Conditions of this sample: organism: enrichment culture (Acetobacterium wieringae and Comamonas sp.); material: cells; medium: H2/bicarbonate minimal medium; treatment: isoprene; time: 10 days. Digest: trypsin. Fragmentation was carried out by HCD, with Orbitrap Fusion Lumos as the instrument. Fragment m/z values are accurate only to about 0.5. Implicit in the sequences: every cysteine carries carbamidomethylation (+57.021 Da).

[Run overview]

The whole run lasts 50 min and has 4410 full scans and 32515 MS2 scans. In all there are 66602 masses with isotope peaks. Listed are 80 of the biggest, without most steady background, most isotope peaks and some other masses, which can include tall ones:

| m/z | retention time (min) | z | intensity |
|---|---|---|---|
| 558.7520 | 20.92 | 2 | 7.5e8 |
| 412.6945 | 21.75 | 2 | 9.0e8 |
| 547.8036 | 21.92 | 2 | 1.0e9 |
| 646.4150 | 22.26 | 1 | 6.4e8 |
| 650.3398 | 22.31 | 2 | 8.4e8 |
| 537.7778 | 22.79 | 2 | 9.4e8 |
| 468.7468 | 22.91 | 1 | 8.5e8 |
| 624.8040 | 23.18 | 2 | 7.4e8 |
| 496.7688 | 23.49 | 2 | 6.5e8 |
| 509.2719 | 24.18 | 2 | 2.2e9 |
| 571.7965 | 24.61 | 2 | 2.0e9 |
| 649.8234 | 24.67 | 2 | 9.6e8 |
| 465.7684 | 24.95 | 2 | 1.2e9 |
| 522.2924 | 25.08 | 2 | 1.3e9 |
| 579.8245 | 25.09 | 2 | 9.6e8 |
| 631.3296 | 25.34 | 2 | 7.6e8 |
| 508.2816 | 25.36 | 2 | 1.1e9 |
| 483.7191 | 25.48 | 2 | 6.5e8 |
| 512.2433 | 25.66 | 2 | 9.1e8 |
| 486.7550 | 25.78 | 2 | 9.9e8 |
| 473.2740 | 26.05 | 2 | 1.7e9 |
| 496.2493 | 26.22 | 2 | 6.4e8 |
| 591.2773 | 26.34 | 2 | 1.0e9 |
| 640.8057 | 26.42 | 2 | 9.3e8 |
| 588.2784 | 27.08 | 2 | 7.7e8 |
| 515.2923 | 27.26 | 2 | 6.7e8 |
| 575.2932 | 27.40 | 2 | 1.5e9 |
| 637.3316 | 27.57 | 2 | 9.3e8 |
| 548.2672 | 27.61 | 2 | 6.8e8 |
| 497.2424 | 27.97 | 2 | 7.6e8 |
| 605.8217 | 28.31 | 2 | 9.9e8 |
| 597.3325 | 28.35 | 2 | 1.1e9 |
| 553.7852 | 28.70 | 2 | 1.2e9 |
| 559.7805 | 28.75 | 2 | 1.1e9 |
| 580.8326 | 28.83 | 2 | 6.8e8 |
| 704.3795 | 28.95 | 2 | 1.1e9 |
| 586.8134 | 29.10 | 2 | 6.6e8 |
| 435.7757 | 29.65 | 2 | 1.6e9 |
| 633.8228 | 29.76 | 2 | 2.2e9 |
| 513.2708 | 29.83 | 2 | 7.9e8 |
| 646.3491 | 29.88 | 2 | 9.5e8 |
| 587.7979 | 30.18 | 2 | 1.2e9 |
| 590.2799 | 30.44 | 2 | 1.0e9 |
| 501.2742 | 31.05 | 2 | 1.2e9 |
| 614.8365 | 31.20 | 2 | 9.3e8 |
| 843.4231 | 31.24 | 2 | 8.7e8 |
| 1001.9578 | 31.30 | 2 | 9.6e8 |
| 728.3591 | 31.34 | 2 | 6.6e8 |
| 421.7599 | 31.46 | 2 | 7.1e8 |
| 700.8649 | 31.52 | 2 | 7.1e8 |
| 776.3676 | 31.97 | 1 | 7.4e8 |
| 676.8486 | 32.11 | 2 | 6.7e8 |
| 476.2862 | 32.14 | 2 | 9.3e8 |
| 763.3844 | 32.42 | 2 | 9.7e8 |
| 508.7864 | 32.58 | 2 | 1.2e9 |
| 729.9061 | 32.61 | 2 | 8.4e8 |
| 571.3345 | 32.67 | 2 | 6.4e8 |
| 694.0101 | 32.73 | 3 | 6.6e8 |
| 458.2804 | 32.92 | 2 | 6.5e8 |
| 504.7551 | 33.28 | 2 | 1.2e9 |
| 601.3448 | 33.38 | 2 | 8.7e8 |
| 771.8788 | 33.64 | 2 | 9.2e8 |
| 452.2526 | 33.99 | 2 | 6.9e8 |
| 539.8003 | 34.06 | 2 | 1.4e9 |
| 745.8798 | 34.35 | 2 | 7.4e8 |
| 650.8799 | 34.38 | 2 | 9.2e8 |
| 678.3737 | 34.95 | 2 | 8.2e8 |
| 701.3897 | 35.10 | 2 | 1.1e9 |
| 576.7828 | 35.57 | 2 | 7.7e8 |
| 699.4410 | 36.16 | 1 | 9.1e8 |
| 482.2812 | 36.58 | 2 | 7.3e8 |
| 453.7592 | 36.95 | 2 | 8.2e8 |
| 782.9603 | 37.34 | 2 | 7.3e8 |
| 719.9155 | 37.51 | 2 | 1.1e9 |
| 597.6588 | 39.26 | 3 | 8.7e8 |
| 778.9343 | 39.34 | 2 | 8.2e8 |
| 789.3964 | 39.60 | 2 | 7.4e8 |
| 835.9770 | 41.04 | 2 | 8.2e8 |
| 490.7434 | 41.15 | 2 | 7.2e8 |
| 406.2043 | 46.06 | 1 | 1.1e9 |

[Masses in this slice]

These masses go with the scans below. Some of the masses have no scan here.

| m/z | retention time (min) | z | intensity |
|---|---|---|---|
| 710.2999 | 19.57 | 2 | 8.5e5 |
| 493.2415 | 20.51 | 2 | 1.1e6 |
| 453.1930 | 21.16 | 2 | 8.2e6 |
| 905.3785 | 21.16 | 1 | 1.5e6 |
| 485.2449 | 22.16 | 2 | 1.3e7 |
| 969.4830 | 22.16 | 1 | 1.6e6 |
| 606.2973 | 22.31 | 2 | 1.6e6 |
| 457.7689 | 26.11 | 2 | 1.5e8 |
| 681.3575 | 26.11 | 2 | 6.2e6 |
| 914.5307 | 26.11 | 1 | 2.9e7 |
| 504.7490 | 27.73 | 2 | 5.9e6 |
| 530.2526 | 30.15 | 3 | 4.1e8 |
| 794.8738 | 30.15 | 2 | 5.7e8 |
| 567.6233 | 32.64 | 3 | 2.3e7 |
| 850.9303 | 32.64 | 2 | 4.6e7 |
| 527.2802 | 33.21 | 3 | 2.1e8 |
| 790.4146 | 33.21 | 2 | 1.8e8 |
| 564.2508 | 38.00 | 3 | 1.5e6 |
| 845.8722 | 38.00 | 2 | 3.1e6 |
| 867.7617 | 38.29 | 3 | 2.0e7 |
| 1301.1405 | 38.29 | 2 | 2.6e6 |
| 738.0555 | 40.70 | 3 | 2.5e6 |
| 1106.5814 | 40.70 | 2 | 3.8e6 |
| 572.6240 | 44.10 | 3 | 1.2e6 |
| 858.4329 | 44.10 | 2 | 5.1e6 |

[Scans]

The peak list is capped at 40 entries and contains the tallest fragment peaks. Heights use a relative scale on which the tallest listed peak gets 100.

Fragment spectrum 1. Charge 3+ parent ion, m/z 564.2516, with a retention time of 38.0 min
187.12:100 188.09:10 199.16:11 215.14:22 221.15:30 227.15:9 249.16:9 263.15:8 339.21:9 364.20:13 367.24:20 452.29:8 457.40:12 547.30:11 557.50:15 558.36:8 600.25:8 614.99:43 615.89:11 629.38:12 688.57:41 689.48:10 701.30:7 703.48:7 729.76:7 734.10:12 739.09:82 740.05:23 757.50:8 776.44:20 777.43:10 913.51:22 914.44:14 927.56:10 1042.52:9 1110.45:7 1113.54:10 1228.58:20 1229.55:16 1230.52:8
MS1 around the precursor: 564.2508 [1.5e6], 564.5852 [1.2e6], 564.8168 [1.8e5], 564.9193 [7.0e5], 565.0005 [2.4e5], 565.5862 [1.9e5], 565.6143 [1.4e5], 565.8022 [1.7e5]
Fragment annotation:
367.24 y3 +GYK
629.38 y5 +FD
776.44 y6 +F
913.51 y7 +H
457.40 y7^2+
1042.52 y8 +E
1113.54 y9 +A
557.50 y9^2+
1228.58 y10 +D
614.99 y10^2+
688.57 y11^2+ +F
739.09 y12^2+ +T
215.14 b2 +DV
729.76 y12-18^2+
187.12 a2
777.43 y6 iso1
914.44 y7 iso1
1229.55 y10 iso1
Possible peptides:
- DVTFDAEHFFDGYK 99%

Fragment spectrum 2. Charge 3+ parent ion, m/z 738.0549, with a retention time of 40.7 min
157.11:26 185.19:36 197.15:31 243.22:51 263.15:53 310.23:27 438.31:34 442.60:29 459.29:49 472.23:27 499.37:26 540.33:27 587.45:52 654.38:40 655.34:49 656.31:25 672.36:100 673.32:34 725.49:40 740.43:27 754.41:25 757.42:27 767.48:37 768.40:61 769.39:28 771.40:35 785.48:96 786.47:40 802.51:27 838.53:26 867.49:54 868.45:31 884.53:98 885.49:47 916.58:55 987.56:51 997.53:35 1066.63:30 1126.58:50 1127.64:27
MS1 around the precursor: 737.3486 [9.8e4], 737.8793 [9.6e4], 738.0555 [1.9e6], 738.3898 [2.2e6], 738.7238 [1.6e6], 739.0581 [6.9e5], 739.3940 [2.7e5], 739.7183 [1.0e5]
Fragment annotation:
263.15 y2 +LM
459.29 y4 +PV
587.45 y5 +K
802.51 y7 +SQ
916.58 y8 +N
987.56 y9 +A
771.40 y14^2+
185.19 b2 +IA
672.36 b6
785.48 b7 +L
884.53 b8 +V
997.53 b9 +L
499.37 b9^2+
1126.58 b10 +E
540.33 b5-18
655.34 b6-17
768.40 b7-17
867.49 b8-17
740.43 b14-18^2+
157.11 a2
757.42 a7
656.31 b6-17 iso1
673.32 b6 iso1
769.39 b7-17 iso1
786.47 b7 iso1
868.45 b8-17 iso1
885.49 b8 iso1
1127.64 b10 iso1
Possible peptides:
- IAEDENLVLEVANSQKPVLM 99%

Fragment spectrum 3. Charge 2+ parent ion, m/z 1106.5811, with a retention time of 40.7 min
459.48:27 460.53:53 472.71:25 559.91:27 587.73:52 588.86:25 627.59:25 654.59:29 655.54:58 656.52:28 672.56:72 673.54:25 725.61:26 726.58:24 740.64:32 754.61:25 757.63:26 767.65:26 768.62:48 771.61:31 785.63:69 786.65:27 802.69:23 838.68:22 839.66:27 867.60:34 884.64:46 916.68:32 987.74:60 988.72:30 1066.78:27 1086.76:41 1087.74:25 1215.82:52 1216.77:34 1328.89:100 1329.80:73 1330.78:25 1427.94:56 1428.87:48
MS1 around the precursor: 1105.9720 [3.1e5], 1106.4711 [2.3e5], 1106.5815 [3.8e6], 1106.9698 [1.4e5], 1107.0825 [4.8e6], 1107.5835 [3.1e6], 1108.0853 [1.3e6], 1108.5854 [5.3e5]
Same neutral mass as scan 2, at another charge and at about the same time. Shared peaks include that scan's b6, b7, b8, y4, y5, y7, y8 and y9.
Fragment annotation:
459.48 y4
587.73 y5 +K
802.69 y7 +SQ
916.68 y8 +N
987.74 y9 +A
1086.76 y10 +V
1215.82 y11 +E
1328.89 y12 +L
1427.94 y13 +V
672.56 b6
785.63 b7 +L
884.64 b8 +V
654.59 b6-18
655.54 b6-17
767.65 b7-18
768.62 b7-17
867.60 b8-17
757.63 a7
588.86 y5 iso1
656.52 b6-17 iso1
673.54 b6 iso1
786.65 b7 iso1
988.72 y9 iso1
1087.74 y10 iso1
1216.77 y11 iso1
1329.80 y12 iso1
1428.87 y13 iso1
Possible peptides:
- IAEDENLVLEVANSQKPVLM 99%

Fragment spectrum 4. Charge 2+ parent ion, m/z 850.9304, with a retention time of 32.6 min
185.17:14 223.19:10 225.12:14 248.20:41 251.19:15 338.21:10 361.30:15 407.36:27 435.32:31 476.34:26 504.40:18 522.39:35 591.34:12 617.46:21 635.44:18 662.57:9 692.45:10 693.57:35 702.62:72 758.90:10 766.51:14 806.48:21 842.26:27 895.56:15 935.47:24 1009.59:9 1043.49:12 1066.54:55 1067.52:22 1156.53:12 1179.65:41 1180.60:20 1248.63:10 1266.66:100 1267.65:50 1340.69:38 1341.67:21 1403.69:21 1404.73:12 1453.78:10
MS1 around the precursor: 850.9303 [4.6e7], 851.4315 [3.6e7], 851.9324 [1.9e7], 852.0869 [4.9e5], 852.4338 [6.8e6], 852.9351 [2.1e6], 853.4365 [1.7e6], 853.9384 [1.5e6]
Fragment annotation:
248.20 y2 +TK
361.30 y3 +I
476.34 y4 +D
591.34 y5 +D
692.45 y6 +T
806.48 y7 +N
935.47 y8 +E
1066.54 y9 +M
1179.65 y10 +I
1266.66 y11 +S
1403.69 y12 +H
702.62 y12^2+
758.90 y13^2+ +L
185.17 b2 +LA
435.32 b4 +LH
522.39 b5 +S
635.44 b6 +I
766.51 b7 +M
895.56 b8 +E
1009.59 b9 +N
1340.69 b12 +TDD
1453.78 b13 +I
1248.63 y11-18
693.57 y12-18^2+
504.40 b5-18
617.46 b6-18
407.36 a4
842.26 precursor-18^2+
1067.52 y9 iso1
1180.60 y10 iso1
1267.65 y11 iso1
1341.67 b12 iso1
1404.73 y12 iso1
Possible peptides:
- LALHSIMENTDDITK 99%

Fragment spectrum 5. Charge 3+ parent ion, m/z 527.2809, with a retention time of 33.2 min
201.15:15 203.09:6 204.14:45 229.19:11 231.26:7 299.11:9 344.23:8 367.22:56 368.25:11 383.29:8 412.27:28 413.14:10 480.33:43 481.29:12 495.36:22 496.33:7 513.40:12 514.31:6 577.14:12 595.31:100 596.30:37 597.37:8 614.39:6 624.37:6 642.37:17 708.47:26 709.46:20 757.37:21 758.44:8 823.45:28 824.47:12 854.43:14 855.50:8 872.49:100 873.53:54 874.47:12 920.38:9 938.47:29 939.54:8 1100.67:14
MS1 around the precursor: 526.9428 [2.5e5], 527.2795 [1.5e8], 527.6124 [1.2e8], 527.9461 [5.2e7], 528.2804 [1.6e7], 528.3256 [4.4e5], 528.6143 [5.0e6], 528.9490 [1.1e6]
Fragment annotation:
204.14 y2 +GK
367.22 y3 +Y
480.33 y4 +L
595.31 y5 +D
708.47 y6 +L
823.45 y7 +D
938.47 y8 +D
299.11 b3 +KLG
513.40 b5 +LT
642.37 b6 +E
757.37 b7 +D
872.49 b8 +D
1100.67 b10 +LD
495.36 b5-18
624.37 b6-18
854.43 b8-18
614.39 a6
412.27 b4 or y7^2+
368.25 y3 iso1
481.29 y4 iso1
596.30 y5 iso1
758.44 b7 iso1
824.47 y7 iso1
855.50 b8-18 iso1
873.53 b8 iso1
939.54 y8 iso1
Possible peptides:
- KLGLTEDDLDLYGK 99%

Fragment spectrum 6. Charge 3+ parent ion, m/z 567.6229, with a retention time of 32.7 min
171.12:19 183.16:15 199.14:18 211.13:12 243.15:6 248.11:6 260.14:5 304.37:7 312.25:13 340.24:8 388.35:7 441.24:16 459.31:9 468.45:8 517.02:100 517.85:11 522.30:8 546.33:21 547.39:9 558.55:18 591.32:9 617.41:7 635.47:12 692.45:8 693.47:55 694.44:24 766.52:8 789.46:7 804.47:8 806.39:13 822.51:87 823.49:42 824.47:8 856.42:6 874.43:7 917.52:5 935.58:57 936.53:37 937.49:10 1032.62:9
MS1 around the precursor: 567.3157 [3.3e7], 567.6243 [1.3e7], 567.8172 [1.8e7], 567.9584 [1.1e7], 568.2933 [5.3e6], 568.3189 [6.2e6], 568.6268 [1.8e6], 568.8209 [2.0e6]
Same neutral mass as scan 4, in a different charge state and at about the same time. Shared peaks include scan 4's b5, b6, b7, y2, y5, y6, y7 and y8.
Fragment annotation:
248.11 y2 +TK
591.32 y5 +DDI
692.45 y6 +T
806.39 y7 +N
935.58 y8 +E
468.45 y8^2+
522.30 b5
635.47 b6 +I
766.52 b7 +M
789.46 y7-17
917.52 y8-18
693.47 y12-18^2+
617.41 b6-18
459.31 y4-17 or y8-18^2+
936.53 y8 iso1
Possible peptides:
- LALHSIMENTDDITK 99%

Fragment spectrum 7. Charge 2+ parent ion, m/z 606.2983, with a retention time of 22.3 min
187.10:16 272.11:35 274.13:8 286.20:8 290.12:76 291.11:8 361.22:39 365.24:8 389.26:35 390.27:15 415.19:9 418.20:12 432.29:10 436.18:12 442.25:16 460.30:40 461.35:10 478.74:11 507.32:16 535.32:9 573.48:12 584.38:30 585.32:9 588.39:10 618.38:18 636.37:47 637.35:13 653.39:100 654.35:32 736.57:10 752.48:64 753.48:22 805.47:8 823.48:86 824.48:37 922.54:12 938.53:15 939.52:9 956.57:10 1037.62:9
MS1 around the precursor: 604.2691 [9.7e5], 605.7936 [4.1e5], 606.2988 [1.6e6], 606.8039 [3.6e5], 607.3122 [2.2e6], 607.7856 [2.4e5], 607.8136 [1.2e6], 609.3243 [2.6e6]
Fragment annotation:
389.26 y3 +NKK
573.48 y5 +AI
736.57 y6 +Y
938.53 y8 +SD
274.13 b3 +SGE
361.22 b4 +S
823.48 b8
805.47 b8-18
824.48 b8 iso1
939.52 y8 iso1
Possible peptides:
- SGESDYAINKK 45%

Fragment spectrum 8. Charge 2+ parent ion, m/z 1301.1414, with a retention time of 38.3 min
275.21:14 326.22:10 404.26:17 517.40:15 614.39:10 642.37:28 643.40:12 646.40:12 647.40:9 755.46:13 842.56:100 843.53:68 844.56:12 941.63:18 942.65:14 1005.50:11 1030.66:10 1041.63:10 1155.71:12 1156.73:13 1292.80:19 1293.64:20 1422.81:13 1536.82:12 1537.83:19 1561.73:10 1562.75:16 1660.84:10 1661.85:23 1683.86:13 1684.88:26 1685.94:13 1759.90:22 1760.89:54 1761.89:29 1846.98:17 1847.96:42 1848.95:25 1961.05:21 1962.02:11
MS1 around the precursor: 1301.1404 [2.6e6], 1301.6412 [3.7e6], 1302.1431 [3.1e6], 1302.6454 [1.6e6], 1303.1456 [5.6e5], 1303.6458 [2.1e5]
Fragment annotation:
275.21 y3 +GAK
404.26 y4 +E
517.40 y5 +I
646.40 y6 +E
842.56 y8 +PV
941.63 y9 +V
1155.71 y11 +DV
1292.80 y12 +H
1536.82 y14 +DE
1683.86 y15 +F
1846.98 y16 +Y
642.37 b7
755.46 b8 +I
1561.73 b14
1660.84 b15 +V
1759.90 b16 +V
614.39 a7
643.40 b7 iso1
843.53 y8 iso1
942.65 y9 iso1
Possible peptides:
- LGGADEVIYFDEHDVVPVEIEGAK 99%

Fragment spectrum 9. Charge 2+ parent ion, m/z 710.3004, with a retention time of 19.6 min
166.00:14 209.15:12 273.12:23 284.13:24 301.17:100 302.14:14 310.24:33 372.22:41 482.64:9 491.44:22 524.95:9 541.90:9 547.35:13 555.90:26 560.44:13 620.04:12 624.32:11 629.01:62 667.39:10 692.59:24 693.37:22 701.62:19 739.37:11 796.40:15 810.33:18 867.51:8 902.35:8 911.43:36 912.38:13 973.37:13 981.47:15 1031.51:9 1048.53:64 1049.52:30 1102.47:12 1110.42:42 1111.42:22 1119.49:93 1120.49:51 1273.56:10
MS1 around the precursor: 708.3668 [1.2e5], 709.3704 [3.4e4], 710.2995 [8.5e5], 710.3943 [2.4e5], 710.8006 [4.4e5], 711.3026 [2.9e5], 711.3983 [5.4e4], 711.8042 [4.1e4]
Fragment annotation:
310.24 y2 +YK
667.39 y5 +NNE
796.40 y6 +E
911.43 y7 +D
1048.53 y8 +H
524.95 y8^2+
1119.49 y9 +A
560.44 y9^2+
629.01 y10^2+ +H
301.17 b2 +YH
372.22 b3 +A
624.32 b5 +HD
867.51 b7 +EN
981.47 b8 +N
1110.42 b9 +E
555.90 b9^2+
1273.56 b10 +Y
1031.51 y8-17
1102.47 y9-17
620.04 y10-18^2+
284.13 b2-17
273.12 a2
701.62 precursor-18^2+
912.38 y7 iso1
1049.52 y8 iso1
1111.42 b9 iso1
1120.49 y9 iso1
Possible peptides:
- YHAHDENNEYK 99%

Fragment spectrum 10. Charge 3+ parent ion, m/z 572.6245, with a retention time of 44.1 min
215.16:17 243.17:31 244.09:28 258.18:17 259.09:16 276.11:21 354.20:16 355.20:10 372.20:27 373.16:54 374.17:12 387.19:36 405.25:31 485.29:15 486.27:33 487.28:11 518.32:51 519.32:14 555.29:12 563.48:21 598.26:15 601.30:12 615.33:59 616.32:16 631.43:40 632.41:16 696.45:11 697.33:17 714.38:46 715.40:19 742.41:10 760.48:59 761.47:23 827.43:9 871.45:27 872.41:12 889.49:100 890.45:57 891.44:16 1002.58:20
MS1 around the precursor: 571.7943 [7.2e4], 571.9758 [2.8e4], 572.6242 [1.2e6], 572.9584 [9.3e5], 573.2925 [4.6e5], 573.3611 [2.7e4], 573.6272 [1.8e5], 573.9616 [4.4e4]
Fragment annotation:
276.11 y2 +EK
405.25 y3 +E
518.32 y4 +L
631.43 y5 +L
760.48 y6 +E
889.49 y7 +E
1002.58 y8 +I
373.16 b3 +NEE
486.27 b4 +I
615.33 b5 +E
714.38 b6 +V
827.43 b7 +I
258.18 y2-18
387.19 y3-18
742.41 y6-18
871.45 y7-18
598.26 b5-17
696.45 b6-18
697.33 b6-17
374.17 b3 iso1
487.28 b4 iso1
519.32 y4 iso1
616.32 b5 iso1
632.41 y5 iso1
715.40 b6 iso1
761.47 y6 iso1
872.41 y7-18 iso1
890.45 y7 iso1
Possible peptides:
- NEEIEVIEELLEEK 99%

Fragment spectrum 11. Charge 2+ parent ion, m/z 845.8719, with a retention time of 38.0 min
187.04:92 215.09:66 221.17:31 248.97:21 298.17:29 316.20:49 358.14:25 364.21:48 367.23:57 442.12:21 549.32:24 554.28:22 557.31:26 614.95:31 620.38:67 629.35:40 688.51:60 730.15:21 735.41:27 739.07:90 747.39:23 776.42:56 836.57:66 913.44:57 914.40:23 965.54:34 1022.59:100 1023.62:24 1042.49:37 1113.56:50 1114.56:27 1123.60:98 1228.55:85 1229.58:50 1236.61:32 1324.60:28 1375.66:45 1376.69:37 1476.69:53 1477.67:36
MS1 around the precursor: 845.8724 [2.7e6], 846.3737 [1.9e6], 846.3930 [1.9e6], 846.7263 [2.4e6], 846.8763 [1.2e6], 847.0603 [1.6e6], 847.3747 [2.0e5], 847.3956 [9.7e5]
Same neutral mass as scan 1, in a different charge state and at about the same time. Shared peaks include scan 1's y7, y8, y9, y9^2+, y10, y10^2+, y11^2+ and y12^2+.
Fragment annotation:
367.23 y3 +GYK
629.35 y5 +FD
776.42 y6 +F
913.44 y7 +H
1042.49 y8 +E
1113.56 y9 +A
557.31 y9^2+
1228.55 y10 +D
614.95 y10^2+
1375.66 y11 +F
688.51 y11^2+
1476.69 y12 +T
739.07 y12^2+
215.09 b2 +DV
316.20 b3 +T
1324.60 b11
730.15 y12-18^2+
298.17 b3-18
187.04 a2
836.57 precursor-18^2+
914.40 y7 iso1
1114.56 y9 iso1
1229.58 y10 iso1
1376.69 y11 iso1
1477.67 y12 iso1
Possible peptides:
- DVTFDAEHFFDGYK 99%

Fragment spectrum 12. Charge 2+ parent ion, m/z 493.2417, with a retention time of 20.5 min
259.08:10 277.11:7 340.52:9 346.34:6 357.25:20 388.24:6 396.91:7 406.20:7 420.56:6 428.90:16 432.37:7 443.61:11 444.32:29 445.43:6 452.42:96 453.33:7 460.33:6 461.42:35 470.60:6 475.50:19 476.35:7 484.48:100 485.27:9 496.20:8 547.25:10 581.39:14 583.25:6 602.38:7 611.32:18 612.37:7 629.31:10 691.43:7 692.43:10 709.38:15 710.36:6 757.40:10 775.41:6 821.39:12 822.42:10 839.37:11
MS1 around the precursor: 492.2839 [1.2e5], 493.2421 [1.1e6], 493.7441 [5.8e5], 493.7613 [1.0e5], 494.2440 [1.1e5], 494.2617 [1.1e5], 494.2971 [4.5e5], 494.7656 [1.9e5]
Fragment annotation:
357.25 y3 +PIK
444.32 y4 +S
581.39 y5 +H
709.38 y6 +Q
428.90 y7^2+ +M[+15.9949]
277.11 b2 +EM[+15.9949]
629.31 b5 +QHS
839.37 b7 +PI
691.43 y6-18
692.43 y6-17
259.08 b2-18
388.24 b3-17
611.32 b5-18
821.39 b7-18
484.48 precursor-18^2+
445.43 y4 iso1
710.36 y6 iso1
Possible peptides:
- EM[+15.9949]QHSPIK 99%

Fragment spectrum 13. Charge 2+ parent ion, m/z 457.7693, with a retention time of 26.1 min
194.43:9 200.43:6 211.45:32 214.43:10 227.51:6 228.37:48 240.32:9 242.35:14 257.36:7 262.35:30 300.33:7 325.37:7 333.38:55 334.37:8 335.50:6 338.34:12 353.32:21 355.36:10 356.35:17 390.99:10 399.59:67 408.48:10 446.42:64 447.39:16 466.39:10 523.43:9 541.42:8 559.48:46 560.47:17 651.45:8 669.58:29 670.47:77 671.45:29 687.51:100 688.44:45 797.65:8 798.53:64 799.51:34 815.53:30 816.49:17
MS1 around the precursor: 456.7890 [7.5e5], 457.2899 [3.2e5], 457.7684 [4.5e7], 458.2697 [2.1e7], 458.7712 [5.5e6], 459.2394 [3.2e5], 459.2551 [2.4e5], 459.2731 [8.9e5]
Fragment annotation:
262.35 y2 +DK
333.38 y3 +A
446.42 y4 +L
559.48 y5 +I
687.51 y6 +Q
815.53 y7 +Q
408.48 y7^2+
228.37 b2 +VQ
356.35 b3 +Q
541.42 y5-18
669.58 y6-18
797.65 y7-18
338.34 b3-18
200.43 a2
447.39 y4 iso1
560.47 y5 iso1
688.44 y6 iso1
816.49 y7 iso1
Possible peptides:
- VQQILADK 99%

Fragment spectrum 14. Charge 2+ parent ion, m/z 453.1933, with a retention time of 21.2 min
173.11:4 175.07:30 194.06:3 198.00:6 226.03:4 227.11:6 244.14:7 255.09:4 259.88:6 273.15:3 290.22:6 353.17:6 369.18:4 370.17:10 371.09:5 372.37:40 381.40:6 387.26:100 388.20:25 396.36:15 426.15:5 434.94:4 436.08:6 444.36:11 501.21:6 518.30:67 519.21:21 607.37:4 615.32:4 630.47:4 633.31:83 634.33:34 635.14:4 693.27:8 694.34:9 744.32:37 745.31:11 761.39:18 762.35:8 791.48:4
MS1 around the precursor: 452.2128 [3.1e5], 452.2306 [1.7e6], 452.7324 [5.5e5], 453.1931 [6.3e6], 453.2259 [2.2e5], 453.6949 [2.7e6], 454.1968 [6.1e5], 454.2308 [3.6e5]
Fragment annotation:
175.07 y1 +R
290.22 y2 +D
387.26 y3 +P
518.30 y4 +M
633.31 y5 +D
761.39 y6 +Q
381.40 y6^2+
388.20 b4
369.18 y3-18
615.32 y5-18
744.32 y6-17
372.37 y6-18^2+
255.09 b3-18
370.17 b4-18
444.36 precursor-18^2+
634.33 y5 iso1
745.31 y6-17 iso1
762.35 y6 iso1
Possible peptides:
- GSQDMPDR 99%

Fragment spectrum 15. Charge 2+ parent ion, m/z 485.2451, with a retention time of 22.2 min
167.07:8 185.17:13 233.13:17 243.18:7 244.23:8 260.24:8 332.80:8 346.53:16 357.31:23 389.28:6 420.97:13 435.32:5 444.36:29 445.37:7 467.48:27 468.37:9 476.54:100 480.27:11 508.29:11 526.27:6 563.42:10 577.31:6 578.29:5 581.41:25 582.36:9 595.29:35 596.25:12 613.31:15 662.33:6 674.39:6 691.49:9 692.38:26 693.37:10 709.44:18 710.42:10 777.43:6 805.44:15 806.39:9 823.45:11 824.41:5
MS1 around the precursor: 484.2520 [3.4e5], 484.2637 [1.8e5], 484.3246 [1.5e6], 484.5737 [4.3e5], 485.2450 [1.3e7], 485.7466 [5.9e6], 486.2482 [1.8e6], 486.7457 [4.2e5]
Relative to scan 12, this peptide measures about 15.99 Da lighter. The peaks in common include scan 12's y3, y4, y5 and y6. Moved by the same mass, divided by the ion's charge: scan 12's b5 to 613.31, b7 to 823.45, y7^2+ to 420.97.
Fragment annotation:
260.24 y2 +IK
357.31 y3 +P
444.36 y4 +S
581.41 y5 +H
709.44 y6 +Q
420.97 y7^2+ +M
389.28 b3 +EMQ
526.27 b4 +H
613.31 b5 +S
823.45 b7 +PI
563.42 y5-18
691.49 y6-18
243.18 b2-18
508.29 b4-18
595.29 b5-18
692.38 b6-18
805.44 b7-18
233.13 a2
476.54 precursor-18^2+
445.37 y4 iso1
582.36 y5 iso1
824.41 b7 iso1
Possible peptides:
- EMQHSPIK 99%

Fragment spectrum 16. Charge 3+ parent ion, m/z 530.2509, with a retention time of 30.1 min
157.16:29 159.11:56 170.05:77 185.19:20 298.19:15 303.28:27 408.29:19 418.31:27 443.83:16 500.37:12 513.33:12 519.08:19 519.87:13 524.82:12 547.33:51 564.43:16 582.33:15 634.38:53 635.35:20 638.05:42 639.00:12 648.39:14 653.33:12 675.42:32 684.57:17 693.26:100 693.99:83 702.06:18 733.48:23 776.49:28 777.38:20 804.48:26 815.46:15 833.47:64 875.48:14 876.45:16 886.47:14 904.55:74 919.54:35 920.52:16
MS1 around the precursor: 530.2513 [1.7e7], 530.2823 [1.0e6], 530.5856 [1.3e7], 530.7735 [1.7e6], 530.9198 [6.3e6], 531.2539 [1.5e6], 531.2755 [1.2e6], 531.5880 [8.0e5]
Fragment annotation:
303.28 y3 +GVK
418.31 y4 +D
547.33 y5 +E
634.38 y6 +S
733.48 y7 +V
804.48 y8 +A
919.54 y9 +D
564.43 y11^2+ +AH
638.05 y12^2+ +F
702.06 y13^2+ +Q
298.19 b2-17
653.33 b5-17
159.11 imm(W)
635.35 y6 iso1
920.52 y9 iso1
Possible peptides:
- WQFAHDAVSEDGVK 99%

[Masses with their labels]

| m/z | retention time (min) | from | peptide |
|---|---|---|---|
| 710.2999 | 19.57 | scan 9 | YHAHDENNEYK |
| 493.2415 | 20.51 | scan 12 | EM[+15.9949]QHSPIK |
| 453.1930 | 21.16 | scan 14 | GSQDMPDR |
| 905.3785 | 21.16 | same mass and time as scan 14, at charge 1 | GSQDMPDR |
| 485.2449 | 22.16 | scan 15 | EMQHSPIK |
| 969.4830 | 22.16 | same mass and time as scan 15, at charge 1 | EMQHSPIK |
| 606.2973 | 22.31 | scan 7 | SGESDYAINKK (only a guess) |
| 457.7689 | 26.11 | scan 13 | VQQILADK |
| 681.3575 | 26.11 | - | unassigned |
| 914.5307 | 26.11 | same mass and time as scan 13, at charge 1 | VQQILADK |
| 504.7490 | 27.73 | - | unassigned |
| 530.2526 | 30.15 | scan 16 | WQFAHDAVSEDGVK |
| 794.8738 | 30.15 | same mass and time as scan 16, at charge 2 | WQFAHDAVSEDGVK |
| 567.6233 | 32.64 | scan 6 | LALHSIMENTDDITK |
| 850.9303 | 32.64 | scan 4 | LALHSIMENTDDITK |
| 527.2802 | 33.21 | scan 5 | KLGLTEDDLDLYGK |
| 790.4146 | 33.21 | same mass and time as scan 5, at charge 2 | KLGLTEDDLDLYGK |
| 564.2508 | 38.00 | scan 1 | DVTFDAEHFFDGYK |
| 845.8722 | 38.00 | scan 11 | DVTFDAEHFFDGYK |
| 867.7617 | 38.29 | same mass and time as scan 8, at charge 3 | LGGADEVIYFDEHDVVPVEIEGAK |
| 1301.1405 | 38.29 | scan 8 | LGGADEVIYFDEHDVVPVEIEGAK |
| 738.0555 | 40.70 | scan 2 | IAEDENLVLEVANSQKPVLM |
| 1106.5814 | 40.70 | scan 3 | IAEDENLVLEVANSQKPVLM |
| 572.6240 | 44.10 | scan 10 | NEEIEVIEELLEEK |
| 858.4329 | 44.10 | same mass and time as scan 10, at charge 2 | NEEIEVIEELLEEK |